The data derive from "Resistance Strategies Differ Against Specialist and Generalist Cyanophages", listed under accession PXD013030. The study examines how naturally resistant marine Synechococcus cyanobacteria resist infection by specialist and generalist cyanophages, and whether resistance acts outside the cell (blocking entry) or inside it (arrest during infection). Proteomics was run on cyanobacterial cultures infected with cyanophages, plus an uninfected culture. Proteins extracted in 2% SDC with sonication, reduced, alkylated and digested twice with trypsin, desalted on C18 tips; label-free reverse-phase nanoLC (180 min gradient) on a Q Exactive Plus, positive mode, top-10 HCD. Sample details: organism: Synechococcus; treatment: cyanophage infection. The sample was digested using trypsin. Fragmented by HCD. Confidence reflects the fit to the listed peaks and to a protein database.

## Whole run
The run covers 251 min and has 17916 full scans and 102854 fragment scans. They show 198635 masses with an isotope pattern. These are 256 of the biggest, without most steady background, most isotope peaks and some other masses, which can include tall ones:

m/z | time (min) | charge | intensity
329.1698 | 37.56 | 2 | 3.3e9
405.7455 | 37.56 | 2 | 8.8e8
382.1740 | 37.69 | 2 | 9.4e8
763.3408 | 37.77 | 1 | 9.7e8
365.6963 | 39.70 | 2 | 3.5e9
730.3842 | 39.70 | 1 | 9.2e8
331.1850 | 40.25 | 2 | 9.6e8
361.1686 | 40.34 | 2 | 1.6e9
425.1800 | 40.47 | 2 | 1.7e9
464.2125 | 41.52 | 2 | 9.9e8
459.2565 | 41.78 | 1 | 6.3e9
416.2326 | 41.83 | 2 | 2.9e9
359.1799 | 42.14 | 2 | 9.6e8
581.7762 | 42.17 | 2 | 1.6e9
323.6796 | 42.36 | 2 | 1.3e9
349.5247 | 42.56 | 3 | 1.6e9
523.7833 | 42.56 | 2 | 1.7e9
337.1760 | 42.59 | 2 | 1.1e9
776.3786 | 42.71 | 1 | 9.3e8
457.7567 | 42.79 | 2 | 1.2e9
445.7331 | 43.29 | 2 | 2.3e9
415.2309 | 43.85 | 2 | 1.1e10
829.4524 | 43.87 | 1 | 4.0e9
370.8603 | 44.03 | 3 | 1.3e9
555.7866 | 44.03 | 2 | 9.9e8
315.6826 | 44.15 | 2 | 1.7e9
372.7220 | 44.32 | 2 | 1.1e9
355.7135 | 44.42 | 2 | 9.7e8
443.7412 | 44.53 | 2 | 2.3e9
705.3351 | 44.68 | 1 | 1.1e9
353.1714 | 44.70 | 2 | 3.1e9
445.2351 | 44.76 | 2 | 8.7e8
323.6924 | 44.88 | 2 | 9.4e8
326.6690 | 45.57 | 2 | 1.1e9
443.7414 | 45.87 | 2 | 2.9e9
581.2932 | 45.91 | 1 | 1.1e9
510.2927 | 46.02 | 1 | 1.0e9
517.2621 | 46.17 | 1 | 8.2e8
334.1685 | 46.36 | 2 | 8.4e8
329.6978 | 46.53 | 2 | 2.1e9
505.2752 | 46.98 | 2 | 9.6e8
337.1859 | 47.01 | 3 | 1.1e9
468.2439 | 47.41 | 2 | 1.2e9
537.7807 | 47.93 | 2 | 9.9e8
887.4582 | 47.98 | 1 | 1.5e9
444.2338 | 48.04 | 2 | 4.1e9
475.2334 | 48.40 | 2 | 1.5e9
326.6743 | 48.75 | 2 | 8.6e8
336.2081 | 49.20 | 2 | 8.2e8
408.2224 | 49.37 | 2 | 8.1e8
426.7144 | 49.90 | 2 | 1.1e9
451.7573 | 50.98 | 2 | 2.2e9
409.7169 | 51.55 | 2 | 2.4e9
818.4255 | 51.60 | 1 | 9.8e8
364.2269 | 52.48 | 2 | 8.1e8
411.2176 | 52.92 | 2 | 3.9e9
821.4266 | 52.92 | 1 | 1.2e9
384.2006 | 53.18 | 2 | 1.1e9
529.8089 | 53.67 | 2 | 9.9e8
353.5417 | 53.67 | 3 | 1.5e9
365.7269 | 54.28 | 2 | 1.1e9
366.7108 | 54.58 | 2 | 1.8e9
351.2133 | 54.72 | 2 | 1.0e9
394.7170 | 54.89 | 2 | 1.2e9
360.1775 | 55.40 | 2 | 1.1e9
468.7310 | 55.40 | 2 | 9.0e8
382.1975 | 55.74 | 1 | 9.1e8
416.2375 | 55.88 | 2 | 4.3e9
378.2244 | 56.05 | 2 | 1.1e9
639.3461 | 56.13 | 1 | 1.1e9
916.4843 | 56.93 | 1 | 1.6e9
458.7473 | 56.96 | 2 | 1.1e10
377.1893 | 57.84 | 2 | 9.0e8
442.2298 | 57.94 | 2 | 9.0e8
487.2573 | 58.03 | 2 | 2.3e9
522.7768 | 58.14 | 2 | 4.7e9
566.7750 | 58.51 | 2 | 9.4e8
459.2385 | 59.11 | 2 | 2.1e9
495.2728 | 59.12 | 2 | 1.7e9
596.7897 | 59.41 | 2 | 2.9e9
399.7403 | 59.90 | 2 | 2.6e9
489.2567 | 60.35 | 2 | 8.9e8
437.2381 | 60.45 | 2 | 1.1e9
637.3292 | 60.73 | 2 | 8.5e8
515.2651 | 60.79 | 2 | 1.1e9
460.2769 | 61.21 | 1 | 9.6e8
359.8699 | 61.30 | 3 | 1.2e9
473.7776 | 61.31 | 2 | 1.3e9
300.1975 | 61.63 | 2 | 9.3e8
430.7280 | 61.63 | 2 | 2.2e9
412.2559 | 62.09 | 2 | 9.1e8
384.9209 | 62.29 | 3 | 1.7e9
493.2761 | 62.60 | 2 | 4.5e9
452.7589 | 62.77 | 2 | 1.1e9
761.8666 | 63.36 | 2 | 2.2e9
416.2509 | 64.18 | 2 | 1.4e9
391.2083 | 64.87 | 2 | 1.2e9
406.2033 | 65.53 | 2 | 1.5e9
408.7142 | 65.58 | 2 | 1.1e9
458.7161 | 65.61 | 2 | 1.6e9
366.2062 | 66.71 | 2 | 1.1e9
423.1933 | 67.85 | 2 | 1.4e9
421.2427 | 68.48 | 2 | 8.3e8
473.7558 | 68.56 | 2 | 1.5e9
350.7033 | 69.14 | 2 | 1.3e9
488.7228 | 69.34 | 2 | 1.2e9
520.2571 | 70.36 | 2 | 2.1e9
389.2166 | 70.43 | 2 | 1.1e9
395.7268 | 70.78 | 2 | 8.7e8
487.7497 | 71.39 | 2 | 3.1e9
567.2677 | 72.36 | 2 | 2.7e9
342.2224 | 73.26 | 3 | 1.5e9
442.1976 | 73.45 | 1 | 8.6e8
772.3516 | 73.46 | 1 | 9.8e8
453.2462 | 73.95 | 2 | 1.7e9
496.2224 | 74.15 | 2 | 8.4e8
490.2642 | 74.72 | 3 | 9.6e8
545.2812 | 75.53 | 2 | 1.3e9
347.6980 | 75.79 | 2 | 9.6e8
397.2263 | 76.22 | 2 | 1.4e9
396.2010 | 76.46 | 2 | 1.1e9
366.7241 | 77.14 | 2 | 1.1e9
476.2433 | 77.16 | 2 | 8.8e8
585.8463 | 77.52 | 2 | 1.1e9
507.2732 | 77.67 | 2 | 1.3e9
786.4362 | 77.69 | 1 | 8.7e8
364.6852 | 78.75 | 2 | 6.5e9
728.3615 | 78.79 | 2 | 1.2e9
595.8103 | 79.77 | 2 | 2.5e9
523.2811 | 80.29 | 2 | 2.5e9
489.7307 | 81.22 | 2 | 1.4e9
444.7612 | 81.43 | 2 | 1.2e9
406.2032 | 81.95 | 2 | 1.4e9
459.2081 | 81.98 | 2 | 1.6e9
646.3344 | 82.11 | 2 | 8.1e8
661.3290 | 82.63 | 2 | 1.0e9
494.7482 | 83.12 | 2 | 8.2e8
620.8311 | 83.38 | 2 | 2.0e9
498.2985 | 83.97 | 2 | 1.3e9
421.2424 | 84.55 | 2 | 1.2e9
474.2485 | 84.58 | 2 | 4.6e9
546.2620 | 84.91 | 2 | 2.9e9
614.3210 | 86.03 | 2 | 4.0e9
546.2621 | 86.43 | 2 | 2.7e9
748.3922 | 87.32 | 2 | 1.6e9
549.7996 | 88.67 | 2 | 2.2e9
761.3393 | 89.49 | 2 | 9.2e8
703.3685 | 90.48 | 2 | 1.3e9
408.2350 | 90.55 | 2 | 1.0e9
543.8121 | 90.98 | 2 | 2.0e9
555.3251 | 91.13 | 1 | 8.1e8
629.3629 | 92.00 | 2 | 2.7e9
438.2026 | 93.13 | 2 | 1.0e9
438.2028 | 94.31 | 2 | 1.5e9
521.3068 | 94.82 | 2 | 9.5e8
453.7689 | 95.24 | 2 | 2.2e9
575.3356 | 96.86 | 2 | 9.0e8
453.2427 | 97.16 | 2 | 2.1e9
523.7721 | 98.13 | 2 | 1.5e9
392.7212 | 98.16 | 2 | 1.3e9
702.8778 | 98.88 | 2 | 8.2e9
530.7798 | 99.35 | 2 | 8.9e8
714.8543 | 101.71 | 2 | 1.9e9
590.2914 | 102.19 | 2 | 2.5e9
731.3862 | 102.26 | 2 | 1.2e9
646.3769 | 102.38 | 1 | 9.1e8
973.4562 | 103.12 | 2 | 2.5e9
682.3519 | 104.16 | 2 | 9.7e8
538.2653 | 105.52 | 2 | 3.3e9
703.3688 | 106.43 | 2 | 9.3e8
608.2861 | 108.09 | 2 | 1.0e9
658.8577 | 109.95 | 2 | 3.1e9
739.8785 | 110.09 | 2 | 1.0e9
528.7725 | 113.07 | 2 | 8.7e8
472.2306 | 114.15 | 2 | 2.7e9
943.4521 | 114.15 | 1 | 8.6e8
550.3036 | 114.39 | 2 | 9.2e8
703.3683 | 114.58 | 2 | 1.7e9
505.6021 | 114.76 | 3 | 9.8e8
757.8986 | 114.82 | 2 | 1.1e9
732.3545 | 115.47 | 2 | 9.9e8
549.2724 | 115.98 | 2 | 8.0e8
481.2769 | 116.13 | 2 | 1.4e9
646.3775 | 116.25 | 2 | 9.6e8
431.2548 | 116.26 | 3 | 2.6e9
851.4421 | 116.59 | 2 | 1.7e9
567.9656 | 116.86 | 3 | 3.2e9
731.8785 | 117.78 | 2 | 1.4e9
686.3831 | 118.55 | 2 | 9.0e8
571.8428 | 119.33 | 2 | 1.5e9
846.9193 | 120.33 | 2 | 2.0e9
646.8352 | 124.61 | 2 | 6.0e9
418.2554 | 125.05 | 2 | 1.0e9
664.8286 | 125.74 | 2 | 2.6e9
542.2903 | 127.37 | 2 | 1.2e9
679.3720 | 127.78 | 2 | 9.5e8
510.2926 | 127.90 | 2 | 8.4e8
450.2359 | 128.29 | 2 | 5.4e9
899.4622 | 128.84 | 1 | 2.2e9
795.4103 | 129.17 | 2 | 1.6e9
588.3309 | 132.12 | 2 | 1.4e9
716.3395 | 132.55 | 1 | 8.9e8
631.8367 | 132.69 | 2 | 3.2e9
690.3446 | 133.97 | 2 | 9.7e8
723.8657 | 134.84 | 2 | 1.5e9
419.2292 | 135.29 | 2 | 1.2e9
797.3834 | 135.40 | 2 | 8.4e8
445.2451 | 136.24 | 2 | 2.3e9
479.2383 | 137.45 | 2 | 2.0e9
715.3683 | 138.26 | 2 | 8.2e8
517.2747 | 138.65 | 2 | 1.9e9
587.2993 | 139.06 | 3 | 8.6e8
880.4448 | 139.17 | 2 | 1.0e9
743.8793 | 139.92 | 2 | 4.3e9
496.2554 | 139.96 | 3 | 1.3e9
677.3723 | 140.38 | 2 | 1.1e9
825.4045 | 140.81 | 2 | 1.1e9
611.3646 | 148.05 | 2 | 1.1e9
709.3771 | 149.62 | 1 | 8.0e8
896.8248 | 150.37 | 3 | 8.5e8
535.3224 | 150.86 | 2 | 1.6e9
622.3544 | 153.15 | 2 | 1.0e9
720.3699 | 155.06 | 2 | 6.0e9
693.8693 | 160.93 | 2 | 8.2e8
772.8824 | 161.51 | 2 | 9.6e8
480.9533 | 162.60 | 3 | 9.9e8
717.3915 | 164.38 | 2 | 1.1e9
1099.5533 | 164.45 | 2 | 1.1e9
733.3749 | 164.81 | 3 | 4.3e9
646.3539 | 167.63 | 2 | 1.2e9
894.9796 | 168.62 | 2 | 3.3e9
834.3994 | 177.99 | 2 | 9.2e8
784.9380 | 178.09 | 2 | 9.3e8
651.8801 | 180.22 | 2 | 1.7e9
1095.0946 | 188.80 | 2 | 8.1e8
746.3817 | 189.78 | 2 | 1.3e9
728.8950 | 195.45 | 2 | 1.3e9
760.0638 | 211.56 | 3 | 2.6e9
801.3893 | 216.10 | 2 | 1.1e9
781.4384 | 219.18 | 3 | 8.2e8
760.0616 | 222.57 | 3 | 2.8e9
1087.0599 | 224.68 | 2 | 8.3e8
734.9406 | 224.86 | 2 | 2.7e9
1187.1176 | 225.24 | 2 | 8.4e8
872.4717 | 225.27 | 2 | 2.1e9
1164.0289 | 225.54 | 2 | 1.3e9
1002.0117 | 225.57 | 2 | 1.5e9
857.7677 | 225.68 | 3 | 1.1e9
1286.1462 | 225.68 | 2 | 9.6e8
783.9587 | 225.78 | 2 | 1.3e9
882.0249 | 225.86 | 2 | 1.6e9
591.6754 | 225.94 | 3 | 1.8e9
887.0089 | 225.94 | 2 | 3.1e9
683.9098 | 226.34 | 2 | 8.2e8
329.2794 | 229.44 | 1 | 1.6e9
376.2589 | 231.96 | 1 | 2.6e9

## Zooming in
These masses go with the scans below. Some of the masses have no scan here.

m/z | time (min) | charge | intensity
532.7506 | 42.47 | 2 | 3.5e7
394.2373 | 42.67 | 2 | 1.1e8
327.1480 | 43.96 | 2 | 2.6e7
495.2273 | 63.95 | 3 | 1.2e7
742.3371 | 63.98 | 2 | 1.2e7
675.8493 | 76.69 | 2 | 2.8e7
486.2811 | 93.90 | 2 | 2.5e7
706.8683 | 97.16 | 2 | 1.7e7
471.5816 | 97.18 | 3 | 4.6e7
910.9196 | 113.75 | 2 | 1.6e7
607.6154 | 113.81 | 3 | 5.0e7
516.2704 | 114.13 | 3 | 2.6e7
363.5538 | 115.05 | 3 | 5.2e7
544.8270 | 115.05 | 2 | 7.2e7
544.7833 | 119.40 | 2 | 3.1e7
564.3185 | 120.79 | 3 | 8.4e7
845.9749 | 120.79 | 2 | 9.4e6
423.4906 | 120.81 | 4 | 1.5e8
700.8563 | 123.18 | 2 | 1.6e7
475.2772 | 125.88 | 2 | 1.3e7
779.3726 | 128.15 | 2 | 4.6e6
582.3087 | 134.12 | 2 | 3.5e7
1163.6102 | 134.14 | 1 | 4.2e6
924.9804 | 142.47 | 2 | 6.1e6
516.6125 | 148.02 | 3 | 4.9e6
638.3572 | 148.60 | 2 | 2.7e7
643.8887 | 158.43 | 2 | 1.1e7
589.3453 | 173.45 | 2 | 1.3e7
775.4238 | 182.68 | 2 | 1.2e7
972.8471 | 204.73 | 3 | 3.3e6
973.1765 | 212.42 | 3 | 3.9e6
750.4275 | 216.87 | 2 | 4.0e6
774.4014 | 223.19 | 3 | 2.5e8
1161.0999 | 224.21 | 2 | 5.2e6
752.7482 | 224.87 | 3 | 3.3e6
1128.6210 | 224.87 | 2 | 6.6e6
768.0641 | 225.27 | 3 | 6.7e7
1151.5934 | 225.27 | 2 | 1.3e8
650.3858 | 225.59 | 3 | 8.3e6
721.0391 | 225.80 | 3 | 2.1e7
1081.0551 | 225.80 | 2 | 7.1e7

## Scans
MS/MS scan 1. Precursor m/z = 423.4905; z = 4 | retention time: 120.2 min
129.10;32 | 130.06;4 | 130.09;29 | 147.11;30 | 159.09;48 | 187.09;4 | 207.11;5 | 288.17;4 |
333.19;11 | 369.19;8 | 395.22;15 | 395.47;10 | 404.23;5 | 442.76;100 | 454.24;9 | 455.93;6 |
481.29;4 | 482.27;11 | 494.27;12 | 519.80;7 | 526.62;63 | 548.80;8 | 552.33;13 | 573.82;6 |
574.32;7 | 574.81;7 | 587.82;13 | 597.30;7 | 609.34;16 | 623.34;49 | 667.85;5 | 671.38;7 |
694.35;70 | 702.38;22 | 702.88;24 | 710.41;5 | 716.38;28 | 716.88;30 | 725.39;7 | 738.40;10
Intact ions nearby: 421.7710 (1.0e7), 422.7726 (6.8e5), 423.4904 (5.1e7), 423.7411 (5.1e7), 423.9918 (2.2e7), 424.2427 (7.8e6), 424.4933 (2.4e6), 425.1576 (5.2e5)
Ion assignments: 147.11 y1 | 333.19 y2 | 404.23 y3 | 671.38 y6 | 442.76 y8++ | 548.80 y10++ | 455.93 y12+++ | 494.27 y13+++ | 526.62 y14+++ | 482.27 b4 | 129.10 y1-H2O | 130.09 y1-NH3 | 395.22 b7-H2O++ | 369.19 internal PDR | 694.35 internal PDRLPD | 159.09 W immonium
Proposed peptide: IPDRLPDGRPAVAWK 99%

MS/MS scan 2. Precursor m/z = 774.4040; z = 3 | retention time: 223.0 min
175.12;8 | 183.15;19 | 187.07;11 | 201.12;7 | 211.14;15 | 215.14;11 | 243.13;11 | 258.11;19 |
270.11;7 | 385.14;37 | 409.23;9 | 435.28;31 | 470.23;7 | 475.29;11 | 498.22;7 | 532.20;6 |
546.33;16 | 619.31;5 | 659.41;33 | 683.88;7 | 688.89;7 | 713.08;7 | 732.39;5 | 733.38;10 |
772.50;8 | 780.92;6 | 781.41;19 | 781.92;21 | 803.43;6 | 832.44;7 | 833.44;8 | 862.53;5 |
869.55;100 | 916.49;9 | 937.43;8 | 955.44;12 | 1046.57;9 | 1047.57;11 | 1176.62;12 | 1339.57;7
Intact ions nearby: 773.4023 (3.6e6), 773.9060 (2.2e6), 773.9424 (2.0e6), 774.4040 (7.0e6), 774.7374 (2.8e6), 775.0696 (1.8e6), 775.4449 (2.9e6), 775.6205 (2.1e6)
Ion assignments: none made
Proposed peptide: not identified

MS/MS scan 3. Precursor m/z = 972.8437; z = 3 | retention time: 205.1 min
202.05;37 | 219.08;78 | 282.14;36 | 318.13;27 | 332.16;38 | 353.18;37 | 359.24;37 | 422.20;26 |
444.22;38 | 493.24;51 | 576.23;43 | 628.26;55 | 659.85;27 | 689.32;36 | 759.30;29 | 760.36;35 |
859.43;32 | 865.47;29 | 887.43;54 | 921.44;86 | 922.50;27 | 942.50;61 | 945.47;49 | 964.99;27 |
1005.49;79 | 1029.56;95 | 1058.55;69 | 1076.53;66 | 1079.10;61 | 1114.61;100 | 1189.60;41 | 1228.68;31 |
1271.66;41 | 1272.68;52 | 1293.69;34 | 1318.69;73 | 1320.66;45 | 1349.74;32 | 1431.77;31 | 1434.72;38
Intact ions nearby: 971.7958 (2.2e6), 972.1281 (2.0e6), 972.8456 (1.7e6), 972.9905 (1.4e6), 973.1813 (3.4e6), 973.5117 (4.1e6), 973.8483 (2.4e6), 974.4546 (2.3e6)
Ion assignments: 1318.69 y12 | 659.85 y12++ | 1431.77 y13 | 865.47 y16++ | 922.50 y17++ | 1029.56 y19++ | 1079.10 y20++ | 1114.61 y21++ | 1349.74 y25++ | 219.08 b2 | 332.16 b3 | 576.23 b5 | 689.32 b6 | 760.36 b7 | 859.43 b8
Proposed peptide: AM[Oxidation]LEDIAVLTNGQLITEDAGLKLENTK 90%

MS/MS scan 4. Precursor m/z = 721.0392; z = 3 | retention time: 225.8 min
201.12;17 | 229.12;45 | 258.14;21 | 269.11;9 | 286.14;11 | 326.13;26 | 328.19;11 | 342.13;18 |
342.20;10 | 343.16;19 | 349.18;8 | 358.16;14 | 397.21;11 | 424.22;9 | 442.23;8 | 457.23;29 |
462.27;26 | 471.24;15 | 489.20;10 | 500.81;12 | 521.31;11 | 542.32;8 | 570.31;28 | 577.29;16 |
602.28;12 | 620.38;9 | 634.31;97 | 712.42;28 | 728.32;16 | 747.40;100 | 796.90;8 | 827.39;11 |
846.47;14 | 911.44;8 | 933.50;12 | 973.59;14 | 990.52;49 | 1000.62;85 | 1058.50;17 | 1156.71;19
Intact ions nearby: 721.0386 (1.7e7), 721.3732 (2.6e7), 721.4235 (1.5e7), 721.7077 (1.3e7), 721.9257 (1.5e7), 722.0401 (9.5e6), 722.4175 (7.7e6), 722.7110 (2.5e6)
Ion assignments: 349.18 y3 | 462.27 y4 | 577.29 y5 | 634.31 y6 | 747.40 y7 | 846.47 y8 | 933.50 y9 | 990.52 y10 | 229.12 b2 | 328.19 b3 | 457.23 b4 | 570.31 b5 | 911.44 b8 | 1058.50 b9 | 201.12 a2 | 542.32 a5 | 258.14 internal LGS | 286.14 internal IGD | 342.13 internal PED | 342.20 internal VEI | 358.16 internal EVE | 471.24 internal EVEI | 489.20 internal PEDF | 602.28 internal PEDFL
Proposed peptide: VEVEIPEDFLGSVIGDLSSR 99%

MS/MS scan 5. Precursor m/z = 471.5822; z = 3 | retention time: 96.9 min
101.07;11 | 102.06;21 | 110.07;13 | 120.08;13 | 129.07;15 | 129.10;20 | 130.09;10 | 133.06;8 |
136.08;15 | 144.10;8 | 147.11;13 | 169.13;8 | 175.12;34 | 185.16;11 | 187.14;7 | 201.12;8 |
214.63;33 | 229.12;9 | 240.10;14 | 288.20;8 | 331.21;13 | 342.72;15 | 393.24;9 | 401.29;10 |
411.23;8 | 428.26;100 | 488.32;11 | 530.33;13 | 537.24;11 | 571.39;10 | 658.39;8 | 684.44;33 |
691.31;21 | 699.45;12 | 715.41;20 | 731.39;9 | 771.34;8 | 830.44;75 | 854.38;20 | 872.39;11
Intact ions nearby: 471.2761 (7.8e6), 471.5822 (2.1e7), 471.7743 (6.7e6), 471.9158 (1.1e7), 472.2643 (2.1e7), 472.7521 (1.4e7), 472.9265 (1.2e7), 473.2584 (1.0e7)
Ion assignments: 175.12 y1 | 331.21 y3 | 428.26 y4 | 214.63 y4++ | 537.24 b5 | 771.34 b7 | 872.39 b8 | 411.23 y4-NH3 | 854.38 b8-H2O | 129.10 a2 | 102.06 E immonium | 110.07 H immonium | 136.08 Y immonium
Proposed peptide: GVNHEYATIPGVR 99%

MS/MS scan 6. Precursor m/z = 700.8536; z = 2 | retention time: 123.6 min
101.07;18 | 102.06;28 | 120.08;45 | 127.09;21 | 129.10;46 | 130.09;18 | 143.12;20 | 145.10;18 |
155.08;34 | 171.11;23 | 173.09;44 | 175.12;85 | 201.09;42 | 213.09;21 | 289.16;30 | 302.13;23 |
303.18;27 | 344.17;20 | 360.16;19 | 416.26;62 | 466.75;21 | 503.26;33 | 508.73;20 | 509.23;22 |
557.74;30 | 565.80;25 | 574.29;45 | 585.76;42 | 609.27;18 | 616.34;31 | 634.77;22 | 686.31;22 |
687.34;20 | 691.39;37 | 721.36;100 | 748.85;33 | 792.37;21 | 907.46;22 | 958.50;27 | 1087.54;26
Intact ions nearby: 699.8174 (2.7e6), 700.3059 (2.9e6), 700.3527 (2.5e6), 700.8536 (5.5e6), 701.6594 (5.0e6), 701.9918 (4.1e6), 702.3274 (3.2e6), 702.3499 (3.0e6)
Ion assignments: 175.12 y1 | 289.16 y2 | 503.26 y4 | 616.34 y5 | 958.50 y8 | 1087.54 y9 | 201.09 b2 | 102.06 a1 | 173.09 a2
Proposed peptide: EAIENDLIVDNR 99%

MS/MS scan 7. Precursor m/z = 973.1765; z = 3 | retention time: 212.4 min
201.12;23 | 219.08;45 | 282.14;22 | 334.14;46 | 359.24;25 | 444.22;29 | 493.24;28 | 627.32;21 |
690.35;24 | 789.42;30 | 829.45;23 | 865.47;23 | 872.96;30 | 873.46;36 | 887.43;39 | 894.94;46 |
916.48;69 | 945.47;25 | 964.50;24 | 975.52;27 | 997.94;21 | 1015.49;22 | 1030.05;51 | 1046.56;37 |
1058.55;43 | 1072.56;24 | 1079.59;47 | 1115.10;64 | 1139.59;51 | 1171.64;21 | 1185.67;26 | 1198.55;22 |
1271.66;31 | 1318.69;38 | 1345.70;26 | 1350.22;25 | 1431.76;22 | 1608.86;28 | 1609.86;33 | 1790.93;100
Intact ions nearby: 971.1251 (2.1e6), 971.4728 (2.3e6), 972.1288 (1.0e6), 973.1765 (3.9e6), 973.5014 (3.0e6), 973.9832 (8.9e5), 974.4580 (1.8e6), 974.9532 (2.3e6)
Relative to scan 3, this peptide measures about 1.00 Da heavier. The peaks in common include scan 3's b2, y12, y13 and y16++. Moved by the same mass, divided by the ion's charge: scan 3's y19++ to 1030.05, y20++ to 1079.59, y21++ to 1115.10, y25++ to 1350.22.
Ion assignments: 1318.69 y12 | 1431.76 y13 | 865.47 y16++ | 1030.05 y19++ | 1079.59 y20++ | 1115.10 y21++ | 1171.64 y22++ | 1350.22 y25++ | 219.08 b2 | 964.50 y18-H2O++
Proposed peptide: AM[Oxidation]LEDIAVLTN[Deamidated]GQLITEDAGLKLENTK 85%

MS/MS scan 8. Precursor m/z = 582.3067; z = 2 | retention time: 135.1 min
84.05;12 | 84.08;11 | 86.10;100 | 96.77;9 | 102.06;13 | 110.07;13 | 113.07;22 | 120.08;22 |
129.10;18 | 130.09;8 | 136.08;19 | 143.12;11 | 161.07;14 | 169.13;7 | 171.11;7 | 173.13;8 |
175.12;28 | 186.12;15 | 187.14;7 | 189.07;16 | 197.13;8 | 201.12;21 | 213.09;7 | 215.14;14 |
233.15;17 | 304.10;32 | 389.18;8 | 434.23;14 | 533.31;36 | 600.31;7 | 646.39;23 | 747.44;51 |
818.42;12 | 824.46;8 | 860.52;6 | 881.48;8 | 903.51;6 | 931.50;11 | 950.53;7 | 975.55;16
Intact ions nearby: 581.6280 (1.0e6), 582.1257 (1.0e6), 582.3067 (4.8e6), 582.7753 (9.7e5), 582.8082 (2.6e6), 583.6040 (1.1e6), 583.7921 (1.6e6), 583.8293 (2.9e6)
Ion assignments: 175.12 y1 | 434.23 y4 | 533.31 y5 | 646.39 y6 | 747.44 y7 | 860.52 y8 | 975.55 y9 | 189.07 b2 | 304.10 b3 | 161.07 a2 | 173.13 internal VT-CO | 187.14 internal IT-CO | 197.13 internal IT-H2O | 201.12 internal VT | 215.14 internal IT | 86.10 L/I immonium
Proposed peptide: GMDITIVTSAR 99%

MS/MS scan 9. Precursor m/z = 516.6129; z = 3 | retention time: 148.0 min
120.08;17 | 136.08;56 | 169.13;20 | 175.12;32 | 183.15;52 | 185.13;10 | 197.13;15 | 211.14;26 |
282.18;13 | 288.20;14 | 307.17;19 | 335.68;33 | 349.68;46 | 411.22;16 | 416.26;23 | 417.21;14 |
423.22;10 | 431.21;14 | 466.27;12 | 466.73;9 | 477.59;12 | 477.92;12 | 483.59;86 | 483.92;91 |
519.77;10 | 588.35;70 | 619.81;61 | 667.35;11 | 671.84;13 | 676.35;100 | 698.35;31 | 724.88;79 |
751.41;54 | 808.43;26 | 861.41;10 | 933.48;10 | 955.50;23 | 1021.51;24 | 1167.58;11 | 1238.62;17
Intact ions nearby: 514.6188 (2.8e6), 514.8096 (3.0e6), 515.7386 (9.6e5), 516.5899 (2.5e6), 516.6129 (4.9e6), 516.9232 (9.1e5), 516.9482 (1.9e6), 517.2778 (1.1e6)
Ion assignments: 175.12 y1 | 288.20 y2 | 416.26 y3 | 588.35 y5 | 751.41 y6 | 808.43 y7 | 519.77 y9++ | 1167.58 y10 | 1238.62 y11 | 619.81 y11++ | 676.35 y12++ | 724.88 y13++ | 483.59 y13+++ | 197.13 b2 | 1021.51 y9-NH3 | 667.35 y12-H2O++ | 169.13 a2 | 183.15 internal PL-CO | 185.13 internal LA | 211.14 internal PL | 282.18 internal PLA | 411.22 internal PLAE | 136.08 Y immonium | 483.92 y13+++ iso1
Proposed peptide: VPLAEMVGYATQLR 75%

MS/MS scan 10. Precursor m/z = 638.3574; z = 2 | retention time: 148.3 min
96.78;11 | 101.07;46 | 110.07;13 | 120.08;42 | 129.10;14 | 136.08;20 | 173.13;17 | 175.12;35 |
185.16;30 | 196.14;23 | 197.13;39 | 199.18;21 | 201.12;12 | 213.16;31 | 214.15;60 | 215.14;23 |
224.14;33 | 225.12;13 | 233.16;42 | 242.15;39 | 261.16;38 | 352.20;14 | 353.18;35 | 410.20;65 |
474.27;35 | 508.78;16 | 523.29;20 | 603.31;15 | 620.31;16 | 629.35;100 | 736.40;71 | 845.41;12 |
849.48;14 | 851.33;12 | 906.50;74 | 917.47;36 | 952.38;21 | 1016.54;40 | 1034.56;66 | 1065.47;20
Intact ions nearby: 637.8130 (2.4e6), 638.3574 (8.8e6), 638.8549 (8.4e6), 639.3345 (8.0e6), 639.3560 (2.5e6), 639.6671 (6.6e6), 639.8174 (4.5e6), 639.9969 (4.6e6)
Ion assignments: 175.12 y1 | 474.27 y4 | 736.40 y6 | 849.48 y7 | 906.50 y8 | 1034.56 y9 | 242.15 b2 | 620.31 y5-NH3 | 508.78 y9-H2O++ | 224.14 b2-H2O | 225.12 b2-NH3 | 352.20 b3-H2O | 353.18 b3-NH3 | 410.20 b4-NH3 | 523.29 b5-NH3 | 101.07 a1 | 214.15 a2 | 629.35 precursor-H2O++ | 185.16 internal LV-CO | 213.16 internal LV | 136.08 Y immonium
Proposed peptide: QLQGLVYGLER 99%

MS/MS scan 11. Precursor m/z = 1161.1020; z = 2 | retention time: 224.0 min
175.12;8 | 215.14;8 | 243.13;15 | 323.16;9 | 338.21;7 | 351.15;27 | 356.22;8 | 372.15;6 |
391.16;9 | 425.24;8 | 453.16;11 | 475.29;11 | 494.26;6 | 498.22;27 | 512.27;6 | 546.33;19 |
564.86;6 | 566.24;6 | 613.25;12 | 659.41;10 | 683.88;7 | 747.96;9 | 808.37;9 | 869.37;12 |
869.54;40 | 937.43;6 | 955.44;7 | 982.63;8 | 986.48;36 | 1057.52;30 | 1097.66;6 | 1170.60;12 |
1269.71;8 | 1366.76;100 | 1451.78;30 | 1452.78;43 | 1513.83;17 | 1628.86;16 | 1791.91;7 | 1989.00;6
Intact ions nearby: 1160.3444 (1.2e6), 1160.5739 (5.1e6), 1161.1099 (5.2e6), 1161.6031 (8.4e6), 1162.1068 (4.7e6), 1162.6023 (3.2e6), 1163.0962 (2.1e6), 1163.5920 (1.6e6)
Ion assignments: none made
Proposed peptide: no reliable match

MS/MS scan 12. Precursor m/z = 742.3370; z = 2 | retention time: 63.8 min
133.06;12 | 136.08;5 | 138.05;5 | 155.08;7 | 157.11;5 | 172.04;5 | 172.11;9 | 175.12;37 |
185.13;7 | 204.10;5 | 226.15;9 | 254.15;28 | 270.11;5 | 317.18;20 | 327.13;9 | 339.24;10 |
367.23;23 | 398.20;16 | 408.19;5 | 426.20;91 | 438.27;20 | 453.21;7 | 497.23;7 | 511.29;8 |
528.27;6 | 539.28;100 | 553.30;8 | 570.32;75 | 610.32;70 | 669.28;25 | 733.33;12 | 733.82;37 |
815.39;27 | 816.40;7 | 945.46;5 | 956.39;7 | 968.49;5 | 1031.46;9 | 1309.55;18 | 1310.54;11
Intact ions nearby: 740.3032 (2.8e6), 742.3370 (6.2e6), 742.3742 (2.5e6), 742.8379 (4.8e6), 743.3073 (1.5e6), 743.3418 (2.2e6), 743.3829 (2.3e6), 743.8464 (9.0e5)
Ion assignments: 175.12 y1 | 453.21 y3 | 669.28 y5 | 956.39 y8 | 528.27 b4 | 815.39 b7 | 1031.46 b9 | 1309.55 b11 | 157.11 y1-H2O | 1310.54 y11-NH3 | 733.33 precursor-H2O++ | 733.82 precursor-NH3++ | 136.08 Y immonium
Proposed peptide: RELEATDSEYDR 90%

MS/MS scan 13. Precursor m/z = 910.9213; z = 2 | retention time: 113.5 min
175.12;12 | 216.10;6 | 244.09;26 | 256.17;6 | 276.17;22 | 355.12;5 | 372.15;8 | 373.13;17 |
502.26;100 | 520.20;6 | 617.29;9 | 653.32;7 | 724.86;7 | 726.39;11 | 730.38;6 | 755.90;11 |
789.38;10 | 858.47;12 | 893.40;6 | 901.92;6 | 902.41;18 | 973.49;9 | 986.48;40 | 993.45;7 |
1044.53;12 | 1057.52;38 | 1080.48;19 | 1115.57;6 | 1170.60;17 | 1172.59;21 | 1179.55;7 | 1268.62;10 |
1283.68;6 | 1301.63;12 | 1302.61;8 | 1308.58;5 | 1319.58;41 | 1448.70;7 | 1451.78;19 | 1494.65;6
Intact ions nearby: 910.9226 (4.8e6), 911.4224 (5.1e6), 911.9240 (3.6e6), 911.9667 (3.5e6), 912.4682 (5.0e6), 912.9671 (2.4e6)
Ion assignments: none made
Proposed peptide: unassigned

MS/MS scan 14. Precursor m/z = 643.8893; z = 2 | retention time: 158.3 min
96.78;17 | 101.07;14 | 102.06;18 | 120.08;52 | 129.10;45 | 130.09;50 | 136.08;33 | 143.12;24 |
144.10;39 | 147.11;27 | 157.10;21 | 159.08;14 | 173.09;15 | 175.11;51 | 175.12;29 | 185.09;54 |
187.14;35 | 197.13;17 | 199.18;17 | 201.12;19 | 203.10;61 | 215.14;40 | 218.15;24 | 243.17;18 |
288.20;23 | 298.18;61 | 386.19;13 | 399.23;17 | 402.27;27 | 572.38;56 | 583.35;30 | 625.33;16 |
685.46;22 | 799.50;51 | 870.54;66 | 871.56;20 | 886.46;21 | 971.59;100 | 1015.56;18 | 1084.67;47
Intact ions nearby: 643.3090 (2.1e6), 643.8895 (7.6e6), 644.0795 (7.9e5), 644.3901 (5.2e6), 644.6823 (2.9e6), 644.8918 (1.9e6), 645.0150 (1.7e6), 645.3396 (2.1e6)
Ion assignments: 147.11 y1 | 218.15 y2 | 402.27 y4 | 572.38 y6 | 685.46 y7 | 799.50 y8 | 870.54 y9 | 971.59 y10 | 1084.67 y11 | 203.10 b2 | 129.10 y1-H2O | 130.09 y1-NH3 | 201.12 y2-NH3 | 185.09 b2-H2O | 298.18 b3-H2O | 399.23 b4-H2O | 175.11 a2 | 173.09 internal TA | 187.14 internal TL-CO | 197.13 internal TL-H2O | 215.14 internal TL
Proposed peptide: TTLTANLGIALAK 99%

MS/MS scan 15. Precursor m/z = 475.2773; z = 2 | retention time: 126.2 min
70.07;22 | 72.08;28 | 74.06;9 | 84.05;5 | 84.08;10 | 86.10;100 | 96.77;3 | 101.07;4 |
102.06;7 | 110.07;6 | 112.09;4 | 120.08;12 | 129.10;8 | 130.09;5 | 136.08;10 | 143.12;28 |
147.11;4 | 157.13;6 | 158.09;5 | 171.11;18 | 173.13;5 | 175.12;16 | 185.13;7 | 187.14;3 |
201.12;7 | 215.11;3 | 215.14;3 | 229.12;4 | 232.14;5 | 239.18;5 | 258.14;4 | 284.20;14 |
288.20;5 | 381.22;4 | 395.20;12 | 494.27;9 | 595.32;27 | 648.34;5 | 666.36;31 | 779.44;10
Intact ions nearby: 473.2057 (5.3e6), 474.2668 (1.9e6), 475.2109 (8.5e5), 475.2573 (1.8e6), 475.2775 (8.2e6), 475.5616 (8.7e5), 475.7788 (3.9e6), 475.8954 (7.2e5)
Ion assignments: 175.12 y1 | 232.14 y2 | 395.20 y3 | 494.27 y4 | 595.32 y5 | 666.36 y6 | 779.44 y7 | 171.11 b2 | 284.20 b3 | 158.09 y1-NH3 | 215.11 y2-NH3 | 648.34 y6-H2O | 381.22 y7-H2O++ | 143.12 a2 | 157.13 internal LA-CO | 173.13 internal TV-CO | 185.13 internal LA | 201.12 internal TV | 72.08 V immonium | 74.06 T immonium | 86.10 L/I immonium | 112.09 R-NH3 immonium | 136.08 Y immonium
Proposed peptide: GLLATVYGR 99%

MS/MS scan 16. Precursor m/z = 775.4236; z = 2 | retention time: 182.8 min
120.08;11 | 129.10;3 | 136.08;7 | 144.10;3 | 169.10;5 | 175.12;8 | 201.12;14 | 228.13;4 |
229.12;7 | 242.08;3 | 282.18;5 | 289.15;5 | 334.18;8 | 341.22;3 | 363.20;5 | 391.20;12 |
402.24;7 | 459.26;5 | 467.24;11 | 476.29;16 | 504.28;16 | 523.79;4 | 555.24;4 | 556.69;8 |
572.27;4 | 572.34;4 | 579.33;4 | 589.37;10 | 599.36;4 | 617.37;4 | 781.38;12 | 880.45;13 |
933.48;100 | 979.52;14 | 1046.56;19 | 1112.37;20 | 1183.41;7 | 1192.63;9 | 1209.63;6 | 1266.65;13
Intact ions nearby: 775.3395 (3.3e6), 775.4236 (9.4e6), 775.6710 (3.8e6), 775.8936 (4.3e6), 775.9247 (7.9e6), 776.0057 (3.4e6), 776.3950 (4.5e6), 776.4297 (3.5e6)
Ion assignments: 175.12 y1 | 579.33 y5 | 933.48 y8 | 467.24 y8++ | 1046.56 y9 | 523.79 y9++ | 1209.63 y10 | 1266.65 y11 | 341.22 b4 | 504.28 b5 | 617.37 b6 | 599.36 b6-H2O | 476.29 a5 | 589.37 a6 | 228.13 internal GIG | 334.18 internal IGY | 391.20 internal GIGY | 120.08 F immonium | 136.08 Y immonium
Proposed peptide: LGIGYLPQEASVFR 90%

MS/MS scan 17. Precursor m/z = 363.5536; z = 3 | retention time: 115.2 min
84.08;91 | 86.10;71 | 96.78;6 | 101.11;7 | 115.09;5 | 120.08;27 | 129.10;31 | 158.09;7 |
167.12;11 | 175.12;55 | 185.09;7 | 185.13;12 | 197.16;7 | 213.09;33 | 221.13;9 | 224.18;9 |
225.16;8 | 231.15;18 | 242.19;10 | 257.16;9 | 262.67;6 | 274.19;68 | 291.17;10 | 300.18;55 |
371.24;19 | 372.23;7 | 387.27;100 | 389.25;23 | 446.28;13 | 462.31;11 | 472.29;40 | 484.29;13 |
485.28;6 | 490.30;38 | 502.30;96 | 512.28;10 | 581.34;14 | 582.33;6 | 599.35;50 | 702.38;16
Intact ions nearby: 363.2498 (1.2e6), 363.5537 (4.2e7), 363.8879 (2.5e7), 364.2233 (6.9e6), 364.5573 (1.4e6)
Ion assignments: 175.12 y1 | 274.19 y2 | 387.27 y3 | 502.30 y4 | 599.35 y5 | 300.18 y5++ | 242.19 b2 | 389.25 b3 | 490.30 b4 | 702.38 b6 | 158.09 y1-NH3 | 257.16 y2-NH3 | 484.29 y4-H2O | 485.28 y4-NH3 | 581.34 y5-H2O | 291.17 y5-H2O++ | 224.18 b2-H2O | 225.16 b2-NH3 | 371.24 b3-H2O | 372.23 b3-NH3 | 472.29 b4-H2O | 101.11 a1 | 462.31 a4 | 185.09 internal PD-CO | 213.09 internal PD | 84.08 K-NH3 immonium | 86.10 L/I immonium | 120.08 F immonium
Proposed peptide: KLFTPDLVR 99%

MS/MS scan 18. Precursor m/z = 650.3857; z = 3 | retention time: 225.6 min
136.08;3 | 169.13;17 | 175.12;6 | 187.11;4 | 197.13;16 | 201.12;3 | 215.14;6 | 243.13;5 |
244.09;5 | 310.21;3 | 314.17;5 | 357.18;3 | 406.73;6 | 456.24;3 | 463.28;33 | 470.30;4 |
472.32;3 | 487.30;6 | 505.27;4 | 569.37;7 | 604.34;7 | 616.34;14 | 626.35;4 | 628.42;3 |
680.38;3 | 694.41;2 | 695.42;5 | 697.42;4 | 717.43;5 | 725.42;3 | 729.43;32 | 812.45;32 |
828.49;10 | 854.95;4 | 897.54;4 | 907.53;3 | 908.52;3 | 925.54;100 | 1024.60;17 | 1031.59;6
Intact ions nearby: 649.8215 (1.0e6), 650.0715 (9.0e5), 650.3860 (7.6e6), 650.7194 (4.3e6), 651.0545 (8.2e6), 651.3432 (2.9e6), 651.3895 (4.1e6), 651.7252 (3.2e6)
Ion assignments: 175.12 y1 | 487.30 y4 | 616.34 y5 | 729.43 y6 | 828.49 y7 | 470.30 b4 | 569.37 b5 | 697.42 b6 | 812.45 b7 | 406.73 b7++ | 925.54 b8 | 463.28 b8++ | 1024.60 b9 | 907.53 b8-H2O | 897.54 a8 | 169.13 internal VP-CO | 197.13 internal VP | 215.14 internal LE-CO | 243.13 internal LE | 244.09 internal QD | 310.21 internal LVP | 357.18 internal QDL | 456.24 internal LVQD
Proposed peptide: K[Carboxymethyl]IGLVQDLVPVLEQIAR 75%

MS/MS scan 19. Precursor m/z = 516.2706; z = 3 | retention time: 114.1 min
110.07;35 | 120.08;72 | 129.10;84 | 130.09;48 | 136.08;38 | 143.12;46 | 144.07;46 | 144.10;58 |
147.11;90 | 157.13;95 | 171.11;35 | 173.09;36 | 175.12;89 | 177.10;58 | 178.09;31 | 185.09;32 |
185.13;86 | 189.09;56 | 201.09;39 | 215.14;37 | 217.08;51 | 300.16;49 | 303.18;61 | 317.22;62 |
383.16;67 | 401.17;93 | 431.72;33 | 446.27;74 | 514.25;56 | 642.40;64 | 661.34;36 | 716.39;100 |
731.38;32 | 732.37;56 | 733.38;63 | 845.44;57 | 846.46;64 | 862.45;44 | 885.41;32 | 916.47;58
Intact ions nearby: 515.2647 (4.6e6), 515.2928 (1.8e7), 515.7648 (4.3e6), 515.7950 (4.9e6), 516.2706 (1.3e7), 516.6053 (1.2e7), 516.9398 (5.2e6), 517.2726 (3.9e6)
Ion assignments: 147.11 y1 | 317.22 y3 | 716.39 y7 | 845.44 y8 | 916.47 y9 | 217.08 b2 | 129.10 y1-H2O | 130.09 y1-NH3 | 401.17 b4-H2O | 514.25 b5-H2O | 189.09 a2 | 300.16 internal VAE
Proposed peptide: DTTTIVAEGNEVAVK 90%

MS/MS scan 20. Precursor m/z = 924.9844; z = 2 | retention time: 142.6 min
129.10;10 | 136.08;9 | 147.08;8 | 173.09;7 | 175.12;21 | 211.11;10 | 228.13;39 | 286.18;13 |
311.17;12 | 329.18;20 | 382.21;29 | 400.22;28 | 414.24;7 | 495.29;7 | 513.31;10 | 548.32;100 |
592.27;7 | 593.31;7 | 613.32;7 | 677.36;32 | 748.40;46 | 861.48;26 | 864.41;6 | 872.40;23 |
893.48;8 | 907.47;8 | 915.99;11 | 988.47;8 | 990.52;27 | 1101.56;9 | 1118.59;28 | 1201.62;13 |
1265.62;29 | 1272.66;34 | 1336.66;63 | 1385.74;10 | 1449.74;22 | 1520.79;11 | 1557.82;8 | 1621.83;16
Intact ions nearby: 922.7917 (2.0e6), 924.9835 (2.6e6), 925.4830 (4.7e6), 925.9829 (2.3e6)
Ion assignments: none made
Proposed peptide: not identified

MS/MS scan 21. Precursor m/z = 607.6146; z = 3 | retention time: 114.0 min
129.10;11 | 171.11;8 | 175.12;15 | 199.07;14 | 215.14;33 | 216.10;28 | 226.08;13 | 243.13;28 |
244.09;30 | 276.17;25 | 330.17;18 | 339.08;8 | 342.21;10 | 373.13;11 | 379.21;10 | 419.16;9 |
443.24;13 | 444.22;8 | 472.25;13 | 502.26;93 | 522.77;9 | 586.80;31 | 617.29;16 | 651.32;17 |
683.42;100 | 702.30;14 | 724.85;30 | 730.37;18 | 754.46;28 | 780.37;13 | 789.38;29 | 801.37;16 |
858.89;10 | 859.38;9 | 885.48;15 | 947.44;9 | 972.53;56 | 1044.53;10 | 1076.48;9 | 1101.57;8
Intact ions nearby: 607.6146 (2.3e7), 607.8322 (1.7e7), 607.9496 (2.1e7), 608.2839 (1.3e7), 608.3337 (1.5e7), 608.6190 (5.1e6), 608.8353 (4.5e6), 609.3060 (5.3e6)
Ion assignments: none made
Proposed peptide: not identified

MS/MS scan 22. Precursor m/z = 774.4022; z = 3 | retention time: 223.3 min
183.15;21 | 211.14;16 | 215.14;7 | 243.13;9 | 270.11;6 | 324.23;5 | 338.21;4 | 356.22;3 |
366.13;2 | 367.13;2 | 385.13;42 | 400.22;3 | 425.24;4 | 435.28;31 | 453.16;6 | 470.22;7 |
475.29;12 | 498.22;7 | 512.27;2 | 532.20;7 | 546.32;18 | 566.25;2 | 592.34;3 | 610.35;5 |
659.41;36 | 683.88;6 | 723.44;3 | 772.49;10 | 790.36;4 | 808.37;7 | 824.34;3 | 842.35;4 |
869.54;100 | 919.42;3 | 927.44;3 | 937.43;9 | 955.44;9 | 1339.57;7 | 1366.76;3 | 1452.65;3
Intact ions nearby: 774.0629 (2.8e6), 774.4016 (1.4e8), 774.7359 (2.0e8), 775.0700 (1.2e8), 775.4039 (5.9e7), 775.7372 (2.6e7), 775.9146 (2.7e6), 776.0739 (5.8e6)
Ion assignments: none made
Proposed peptide: no peptide assigned

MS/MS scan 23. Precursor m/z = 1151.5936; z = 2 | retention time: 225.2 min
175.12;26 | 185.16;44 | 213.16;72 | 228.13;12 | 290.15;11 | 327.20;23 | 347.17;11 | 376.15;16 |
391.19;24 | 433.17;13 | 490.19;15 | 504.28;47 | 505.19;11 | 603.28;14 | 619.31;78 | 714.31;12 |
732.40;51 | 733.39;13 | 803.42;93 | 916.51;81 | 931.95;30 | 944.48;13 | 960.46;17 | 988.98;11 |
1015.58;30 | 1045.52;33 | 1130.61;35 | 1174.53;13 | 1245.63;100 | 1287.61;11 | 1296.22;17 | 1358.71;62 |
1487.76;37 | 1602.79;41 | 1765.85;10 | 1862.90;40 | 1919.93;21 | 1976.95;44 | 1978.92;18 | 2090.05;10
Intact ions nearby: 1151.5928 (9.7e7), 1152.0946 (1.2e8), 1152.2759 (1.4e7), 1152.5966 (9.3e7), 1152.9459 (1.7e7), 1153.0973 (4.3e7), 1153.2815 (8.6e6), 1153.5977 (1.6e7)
Ion assignments: none made
Proposed peptide: unidentified

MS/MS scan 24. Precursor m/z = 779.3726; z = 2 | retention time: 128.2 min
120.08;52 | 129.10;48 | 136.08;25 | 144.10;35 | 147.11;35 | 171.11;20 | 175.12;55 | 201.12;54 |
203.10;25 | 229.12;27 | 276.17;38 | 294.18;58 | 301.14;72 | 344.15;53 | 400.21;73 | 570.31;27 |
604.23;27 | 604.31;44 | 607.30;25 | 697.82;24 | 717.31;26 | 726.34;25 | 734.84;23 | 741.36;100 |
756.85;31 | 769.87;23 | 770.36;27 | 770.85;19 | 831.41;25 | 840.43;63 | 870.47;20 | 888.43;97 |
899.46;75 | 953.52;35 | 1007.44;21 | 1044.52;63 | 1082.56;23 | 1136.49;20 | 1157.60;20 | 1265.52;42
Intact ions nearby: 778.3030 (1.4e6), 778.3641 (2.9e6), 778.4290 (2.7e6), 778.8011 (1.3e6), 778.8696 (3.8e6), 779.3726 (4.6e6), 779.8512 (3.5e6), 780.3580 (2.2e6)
Ion assignments: 175.12 y1 | 276.17 y2 | 604.31 y5 | 741.36 y6 | 840.43 y7 | 953.52 y8 | 1082.56 y9 | 607.30 y10++ | 229.12 b2 | 344.15 b3 | 604.23 b5 | 717.31 b6 | 201.12 a2 | 769.87 precursor-H2O++ | 770.36 precursor-NH3++
Proposed peptide: DLDMELVHAQETR selected as M+1 99%

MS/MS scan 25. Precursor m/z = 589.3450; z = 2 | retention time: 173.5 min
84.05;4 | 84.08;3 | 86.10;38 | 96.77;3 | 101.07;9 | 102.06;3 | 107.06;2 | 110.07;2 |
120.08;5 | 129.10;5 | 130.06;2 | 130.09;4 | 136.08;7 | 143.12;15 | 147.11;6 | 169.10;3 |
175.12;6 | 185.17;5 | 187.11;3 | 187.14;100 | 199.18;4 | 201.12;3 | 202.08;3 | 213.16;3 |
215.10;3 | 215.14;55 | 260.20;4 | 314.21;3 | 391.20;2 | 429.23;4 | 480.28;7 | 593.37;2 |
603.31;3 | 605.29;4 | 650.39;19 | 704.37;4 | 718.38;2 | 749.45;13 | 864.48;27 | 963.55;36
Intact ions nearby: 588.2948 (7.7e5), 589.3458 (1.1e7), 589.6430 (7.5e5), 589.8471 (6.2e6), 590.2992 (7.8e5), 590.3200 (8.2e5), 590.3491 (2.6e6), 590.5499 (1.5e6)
Ion assignments: 147.11 y1 | 260.20 y2 | 480.28 y4 | 593.37 y5 | 650.39 y6 | 749.45 y7 | 864.48 y8 | 963.55 y9 | 215.14 b2 | 314.21 b3 | 429.23 b4 | 129.10 y1-H2O | 130.09 y1-NH3 | 187.14 a2 | 185.17 internal LV-CO | 187.11 internal VD-CO | 213.16 internal LV | 215.10 internal VD | 391.20 internal GLGY | 84.08 K-NH3 immonium | 86.10 L/I immonium | 136.08 Y immonium
Proposed peptide: TLVDVGLGYIK 99%

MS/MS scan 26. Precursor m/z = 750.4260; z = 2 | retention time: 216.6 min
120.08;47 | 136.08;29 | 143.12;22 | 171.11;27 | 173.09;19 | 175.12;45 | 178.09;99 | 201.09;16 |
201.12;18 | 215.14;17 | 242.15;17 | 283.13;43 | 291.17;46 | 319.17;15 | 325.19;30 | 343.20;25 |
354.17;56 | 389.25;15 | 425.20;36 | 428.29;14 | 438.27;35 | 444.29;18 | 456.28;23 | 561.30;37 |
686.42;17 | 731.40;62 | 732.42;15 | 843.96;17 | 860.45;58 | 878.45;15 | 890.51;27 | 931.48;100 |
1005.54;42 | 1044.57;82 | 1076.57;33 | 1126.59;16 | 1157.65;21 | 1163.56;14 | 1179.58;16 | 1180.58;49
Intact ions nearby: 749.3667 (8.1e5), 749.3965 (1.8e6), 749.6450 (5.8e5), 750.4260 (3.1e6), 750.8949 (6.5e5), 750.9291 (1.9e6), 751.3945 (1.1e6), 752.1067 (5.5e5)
Ion assignments: 175.12 y1 | 389.25 y3 | 561.30 y5 | 731.40 y7 | 860.45 y8 | 931.48 y9 | 1044.57 y10 | 1157.65 y11 | 171.11 b2 | 242.15 b3 | 343.20 b4 | 456.28 b5 | 325.19 b4-H2O | 438.27 b5-H2O | 143.12 a2 | 428.29 a5 | 173.09 internal AT | 201.09 internal AE | 215.14 internal TL
Proposed peptide: GIATLLAEGLGDTIR 80% / GIATLLAEGLGDTLR 15%

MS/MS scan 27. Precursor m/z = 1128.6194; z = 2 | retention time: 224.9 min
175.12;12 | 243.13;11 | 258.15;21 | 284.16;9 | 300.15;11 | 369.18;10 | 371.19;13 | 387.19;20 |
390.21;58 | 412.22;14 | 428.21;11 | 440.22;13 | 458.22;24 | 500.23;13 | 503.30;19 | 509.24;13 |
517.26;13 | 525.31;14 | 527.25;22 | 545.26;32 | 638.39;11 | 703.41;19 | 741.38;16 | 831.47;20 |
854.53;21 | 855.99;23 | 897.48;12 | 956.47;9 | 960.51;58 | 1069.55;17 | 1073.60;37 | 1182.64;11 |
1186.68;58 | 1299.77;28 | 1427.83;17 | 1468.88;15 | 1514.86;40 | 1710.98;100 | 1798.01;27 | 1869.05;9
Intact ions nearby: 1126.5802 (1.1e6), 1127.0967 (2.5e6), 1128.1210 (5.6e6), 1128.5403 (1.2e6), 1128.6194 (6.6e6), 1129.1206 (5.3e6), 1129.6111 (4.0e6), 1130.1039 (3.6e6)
Ion assignments: 390.21 y3 | 503.30 y4 | 703.41 y6 | 831.47 y7 | 960.51 y8 | 1073.60 y9 | 1186.68 y10 | 1299.77 y11 | 1427.83 y12 | 1514.86 y13 | 1710.98 y15 | 855.99 y15++ | 1798.01 y16 | 1869.05 y17 | 258.15 b3 | 387.19 b4 | 458.22 b5 | 545.26 b6 | 741.38 b8 | 956.47 b10 | 1069.55 b11 | 1182.64 b12 | 369.18 b4-H2O | 440.22 b5-H2O | 527.25 b6-H2O | 517.26 a6 | 243.13 internal LE | 284.16 internal SPV | 300.15 internal GLE | 371.19 internal IEQ | 412.22 internal PVSQ | 525.31 internal PVSQI | 638.39 internal PVSQIL
Proposed peptide: SGLEASPVSQILIEQSLLGWK selected as M+1 99%

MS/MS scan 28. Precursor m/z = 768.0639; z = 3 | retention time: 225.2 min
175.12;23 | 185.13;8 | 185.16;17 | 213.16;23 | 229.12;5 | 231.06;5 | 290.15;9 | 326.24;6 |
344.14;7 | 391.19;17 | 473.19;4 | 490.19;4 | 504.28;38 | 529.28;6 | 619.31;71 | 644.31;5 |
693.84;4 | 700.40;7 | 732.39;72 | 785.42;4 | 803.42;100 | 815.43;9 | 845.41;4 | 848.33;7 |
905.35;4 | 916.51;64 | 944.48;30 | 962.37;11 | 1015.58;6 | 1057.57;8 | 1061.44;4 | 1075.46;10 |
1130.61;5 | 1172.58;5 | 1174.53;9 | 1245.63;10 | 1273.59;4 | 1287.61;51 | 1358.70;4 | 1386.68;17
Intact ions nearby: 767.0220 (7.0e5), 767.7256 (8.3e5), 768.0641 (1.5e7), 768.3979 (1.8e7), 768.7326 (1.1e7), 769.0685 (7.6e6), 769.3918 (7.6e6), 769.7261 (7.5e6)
Ion assignments: none made
Proposed peptide: unassigned

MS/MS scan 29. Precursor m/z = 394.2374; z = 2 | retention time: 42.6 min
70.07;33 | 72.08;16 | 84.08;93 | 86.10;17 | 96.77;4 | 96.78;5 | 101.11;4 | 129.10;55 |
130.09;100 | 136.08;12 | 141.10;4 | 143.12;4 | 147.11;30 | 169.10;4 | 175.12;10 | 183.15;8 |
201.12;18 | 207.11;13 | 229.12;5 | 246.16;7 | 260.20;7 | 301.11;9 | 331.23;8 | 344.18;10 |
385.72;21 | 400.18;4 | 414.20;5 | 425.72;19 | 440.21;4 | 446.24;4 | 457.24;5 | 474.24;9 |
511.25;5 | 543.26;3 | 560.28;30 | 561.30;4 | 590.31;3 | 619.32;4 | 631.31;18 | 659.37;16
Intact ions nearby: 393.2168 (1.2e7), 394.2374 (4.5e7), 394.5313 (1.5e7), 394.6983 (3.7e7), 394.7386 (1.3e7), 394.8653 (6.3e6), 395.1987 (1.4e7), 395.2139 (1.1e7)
Ion assignments: 147.11 y1 | 260.20 y2 | 331.23 y3 | 457.24 b4 | 129.10 y1-H2O | 130.09 y1-NH3 | 440.21 b4-NH3 | 511.25 b5-NH3 | 385.72 precursor-NH3++ | 84.08 K-NH3 immonium | 86.10 L/I immonium | 101.11 K immonium
Proposed peptide: QAEKAIK 35%

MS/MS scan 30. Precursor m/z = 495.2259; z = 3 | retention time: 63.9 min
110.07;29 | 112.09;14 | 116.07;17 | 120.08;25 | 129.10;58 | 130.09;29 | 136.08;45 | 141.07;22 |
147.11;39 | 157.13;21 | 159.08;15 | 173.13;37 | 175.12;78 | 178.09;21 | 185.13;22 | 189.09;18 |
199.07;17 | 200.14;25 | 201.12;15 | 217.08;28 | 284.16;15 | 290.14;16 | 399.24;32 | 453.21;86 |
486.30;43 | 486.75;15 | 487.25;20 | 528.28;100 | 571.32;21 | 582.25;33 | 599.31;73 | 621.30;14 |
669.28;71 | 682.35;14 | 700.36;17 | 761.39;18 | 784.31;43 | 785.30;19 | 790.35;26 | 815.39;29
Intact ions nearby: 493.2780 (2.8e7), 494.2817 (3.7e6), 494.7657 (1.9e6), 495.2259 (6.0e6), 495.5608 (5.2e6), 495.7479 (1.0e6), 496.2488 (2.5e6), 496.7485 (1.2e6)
Same neutral mass as scan 12, at another charge and at about the same time. Shared peaks include scan 12's b4, b7, y1, y3 and y5.
Ion assignments: 175.12 y1 | 290.14 y2 | 453.21 y3 | 582.25 y4 | 669.28 y5 | 784.31 y6 | 399.24 b3 | 528.28 b4 | 599.31 b5 | 700.36 b6 | 815.39 b7 | 682.35 b6-H2O | 571.32 a5 | 189.09 internal TD-CO | 199.07 internal TD-H2O | 217.08 internal TD | 112.09 R-NH3 immonium | 136.08 Y immonium
Proposed peptide: RELEATDSEYDR 99%

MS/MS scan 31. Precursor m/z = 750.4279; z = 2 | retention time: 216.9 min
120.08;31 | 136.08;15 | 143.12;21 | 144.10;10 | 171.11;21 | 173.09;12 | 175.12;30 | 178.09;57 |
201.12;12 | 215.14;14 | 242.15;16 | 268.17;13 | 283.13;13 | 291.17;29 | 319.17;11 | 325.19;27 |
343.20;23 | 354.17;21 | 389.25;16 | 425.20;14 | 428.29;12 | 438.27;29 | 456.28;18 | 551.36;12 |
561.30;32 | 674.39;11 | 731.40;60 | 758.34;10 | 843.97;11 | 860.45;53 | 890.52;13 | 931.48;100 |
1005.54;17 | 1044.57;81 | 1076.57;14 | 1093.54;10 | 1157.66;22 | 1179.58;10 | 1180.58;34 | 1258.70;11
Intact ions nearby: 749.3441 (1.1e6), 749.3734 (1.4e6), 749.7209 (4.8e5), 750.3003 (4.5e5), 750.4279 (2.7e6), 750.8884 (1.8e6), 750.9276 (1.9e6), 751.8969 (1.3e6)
Ion assignments: 175.12 y1 | 389.25 y3 | 561.30 y5 | 731.40 y7 | 860.45 y8 | 931.48 y9 | 1044.57 y10 | 1157.66 y11 | 1258.70 y12 | 171.11 b2 | 242.15 b3 | 343.20 b4 | 456.28 b5 | 325.19 b4-H2O | 438.27 b5-H2O | 551.36 b6-H2O | 143.12 a2 | 428.29 a5 | 173.09 internal AT | 215.14 internal TL
Proposed peptide: GIATLLAEGLGDTIR 80% / GIATLLAEGLGDTLR 15%

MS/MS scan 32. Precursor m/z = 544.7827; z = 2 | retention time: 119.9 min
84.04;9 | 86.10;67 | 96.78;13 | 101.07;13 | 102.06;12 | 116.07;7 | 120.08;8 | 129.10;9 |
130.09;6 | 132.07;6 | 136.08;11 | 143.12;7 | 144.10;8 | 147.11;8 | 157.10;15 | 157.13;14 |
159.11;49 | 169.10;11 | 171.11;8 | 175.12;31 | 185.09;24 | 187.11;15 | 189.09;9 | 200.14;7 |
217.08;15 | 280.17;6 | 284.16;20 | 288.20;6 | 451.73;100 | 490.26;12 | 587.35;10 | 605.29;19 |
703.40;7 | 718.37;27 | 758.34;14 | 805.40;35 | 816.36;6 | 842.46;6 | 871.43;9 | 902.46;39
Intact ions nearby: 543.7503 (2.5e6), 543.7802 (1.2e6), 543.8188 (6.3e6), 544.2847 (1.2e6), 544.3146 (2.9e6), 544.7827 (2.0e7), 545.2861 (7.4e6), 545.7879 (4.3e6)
Ion assignments: 175.12 y1 | 490.26 y4 | 605.29 y5 | 718.37 y6 | 805.40 y7 | 902.46 y8 | 451.73 y8++ | 187.11 b2 | 284.16 b3 | 169.10 b2-H2O | 159.11 a2 | 157.10 internal PS-CO | 185.09 internal PS | 86.10 L/I immonium
Proposed peptide: SVPSIDSIDR 99%

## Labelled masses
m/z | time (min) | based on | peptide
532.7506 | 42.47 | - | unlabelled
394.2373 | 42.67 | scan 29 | QAEKAIK (only a guess)
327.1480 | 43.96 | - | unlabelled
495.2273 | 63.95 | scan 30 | RELEATDSEYDR
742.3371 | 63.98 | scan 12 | RELEATDSEYDR
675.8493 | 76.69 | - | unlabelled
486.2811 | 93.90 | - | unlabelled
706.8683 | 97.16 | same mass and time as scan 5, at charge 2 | GVNHEYATIPGVR
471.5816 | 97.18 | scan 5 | GVNHEYATIPGVR
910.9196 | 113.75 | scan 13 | unlabelled
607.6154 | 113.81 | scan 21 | unlabelled
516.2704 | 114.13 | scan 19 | DTTTIVAEGNEVAVK
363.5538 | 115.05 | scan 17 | KLFTPDLVR
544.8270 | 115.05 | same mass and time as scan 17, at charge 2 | KLFTPDLVR
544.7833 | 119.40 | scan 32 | SVPSIDSIDR
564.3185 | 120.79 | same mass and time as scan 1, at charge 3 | IPDRLPDGRPAVAWK
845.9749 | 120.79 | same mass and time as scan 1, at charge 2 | IPDRLPDGRPAVAWK
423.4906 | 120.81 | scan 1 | IPDRLPDGRPAVAWK
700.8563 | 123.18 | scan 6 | EAIENDLIVDNR
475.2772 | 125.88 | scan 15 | GLLATVYGR
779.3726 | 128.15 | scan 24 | DLDMELVHAQETR selected as M+1
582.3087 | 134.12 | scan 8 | GMDITIVTSAR
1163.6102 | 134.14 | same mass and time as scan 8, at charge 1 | GMDITIVTSAR
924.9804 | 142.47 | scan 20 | unlabelled
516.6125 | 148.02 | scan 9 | VPLAEMVGYATQLR (uncertain)
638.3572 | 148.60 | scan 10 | QLQGLVYGLER
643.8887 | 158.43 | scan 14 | TTLTANLGIALAK
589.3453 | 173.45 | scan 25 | TLVDVGLGYIK
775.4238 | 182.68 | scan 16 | LGIGYLPQEASVFR
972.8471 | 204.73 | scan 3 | AM[Oxidation]LEDIAVLTNGQLITEDAGLKLENTK
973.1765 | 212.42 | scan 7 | AM[Oxidation]LEDIAVLTN[Deamidated]GQLITEDAGLKLENTK
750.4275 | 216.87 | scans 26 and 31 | GIATLLAEGLGDTIR (I or L uncertain)
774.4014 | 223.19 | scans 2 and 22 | unlabelled
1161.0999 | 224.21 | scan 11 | unlabelled
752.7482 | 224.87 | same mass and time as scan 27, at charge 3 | SGLEASPVSQILIEQSLLGWK selected as M+1
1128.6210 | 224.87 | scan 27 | SGLEASPVSQILIEQSLLGWK selected as M+1
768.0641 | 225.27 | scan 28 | unlabelled
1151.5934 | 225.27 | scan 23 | unlabelled
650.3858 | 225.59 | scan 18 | K[Carboxymethyl]IGLVQDLVPVLEQIAR (uncertain)
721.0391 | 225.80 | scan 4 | VEVEIPEDFLGSVIGDLSSR
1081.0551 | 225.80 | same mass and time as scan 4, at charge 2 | VEVEIPEDFLGSVIGDLSSR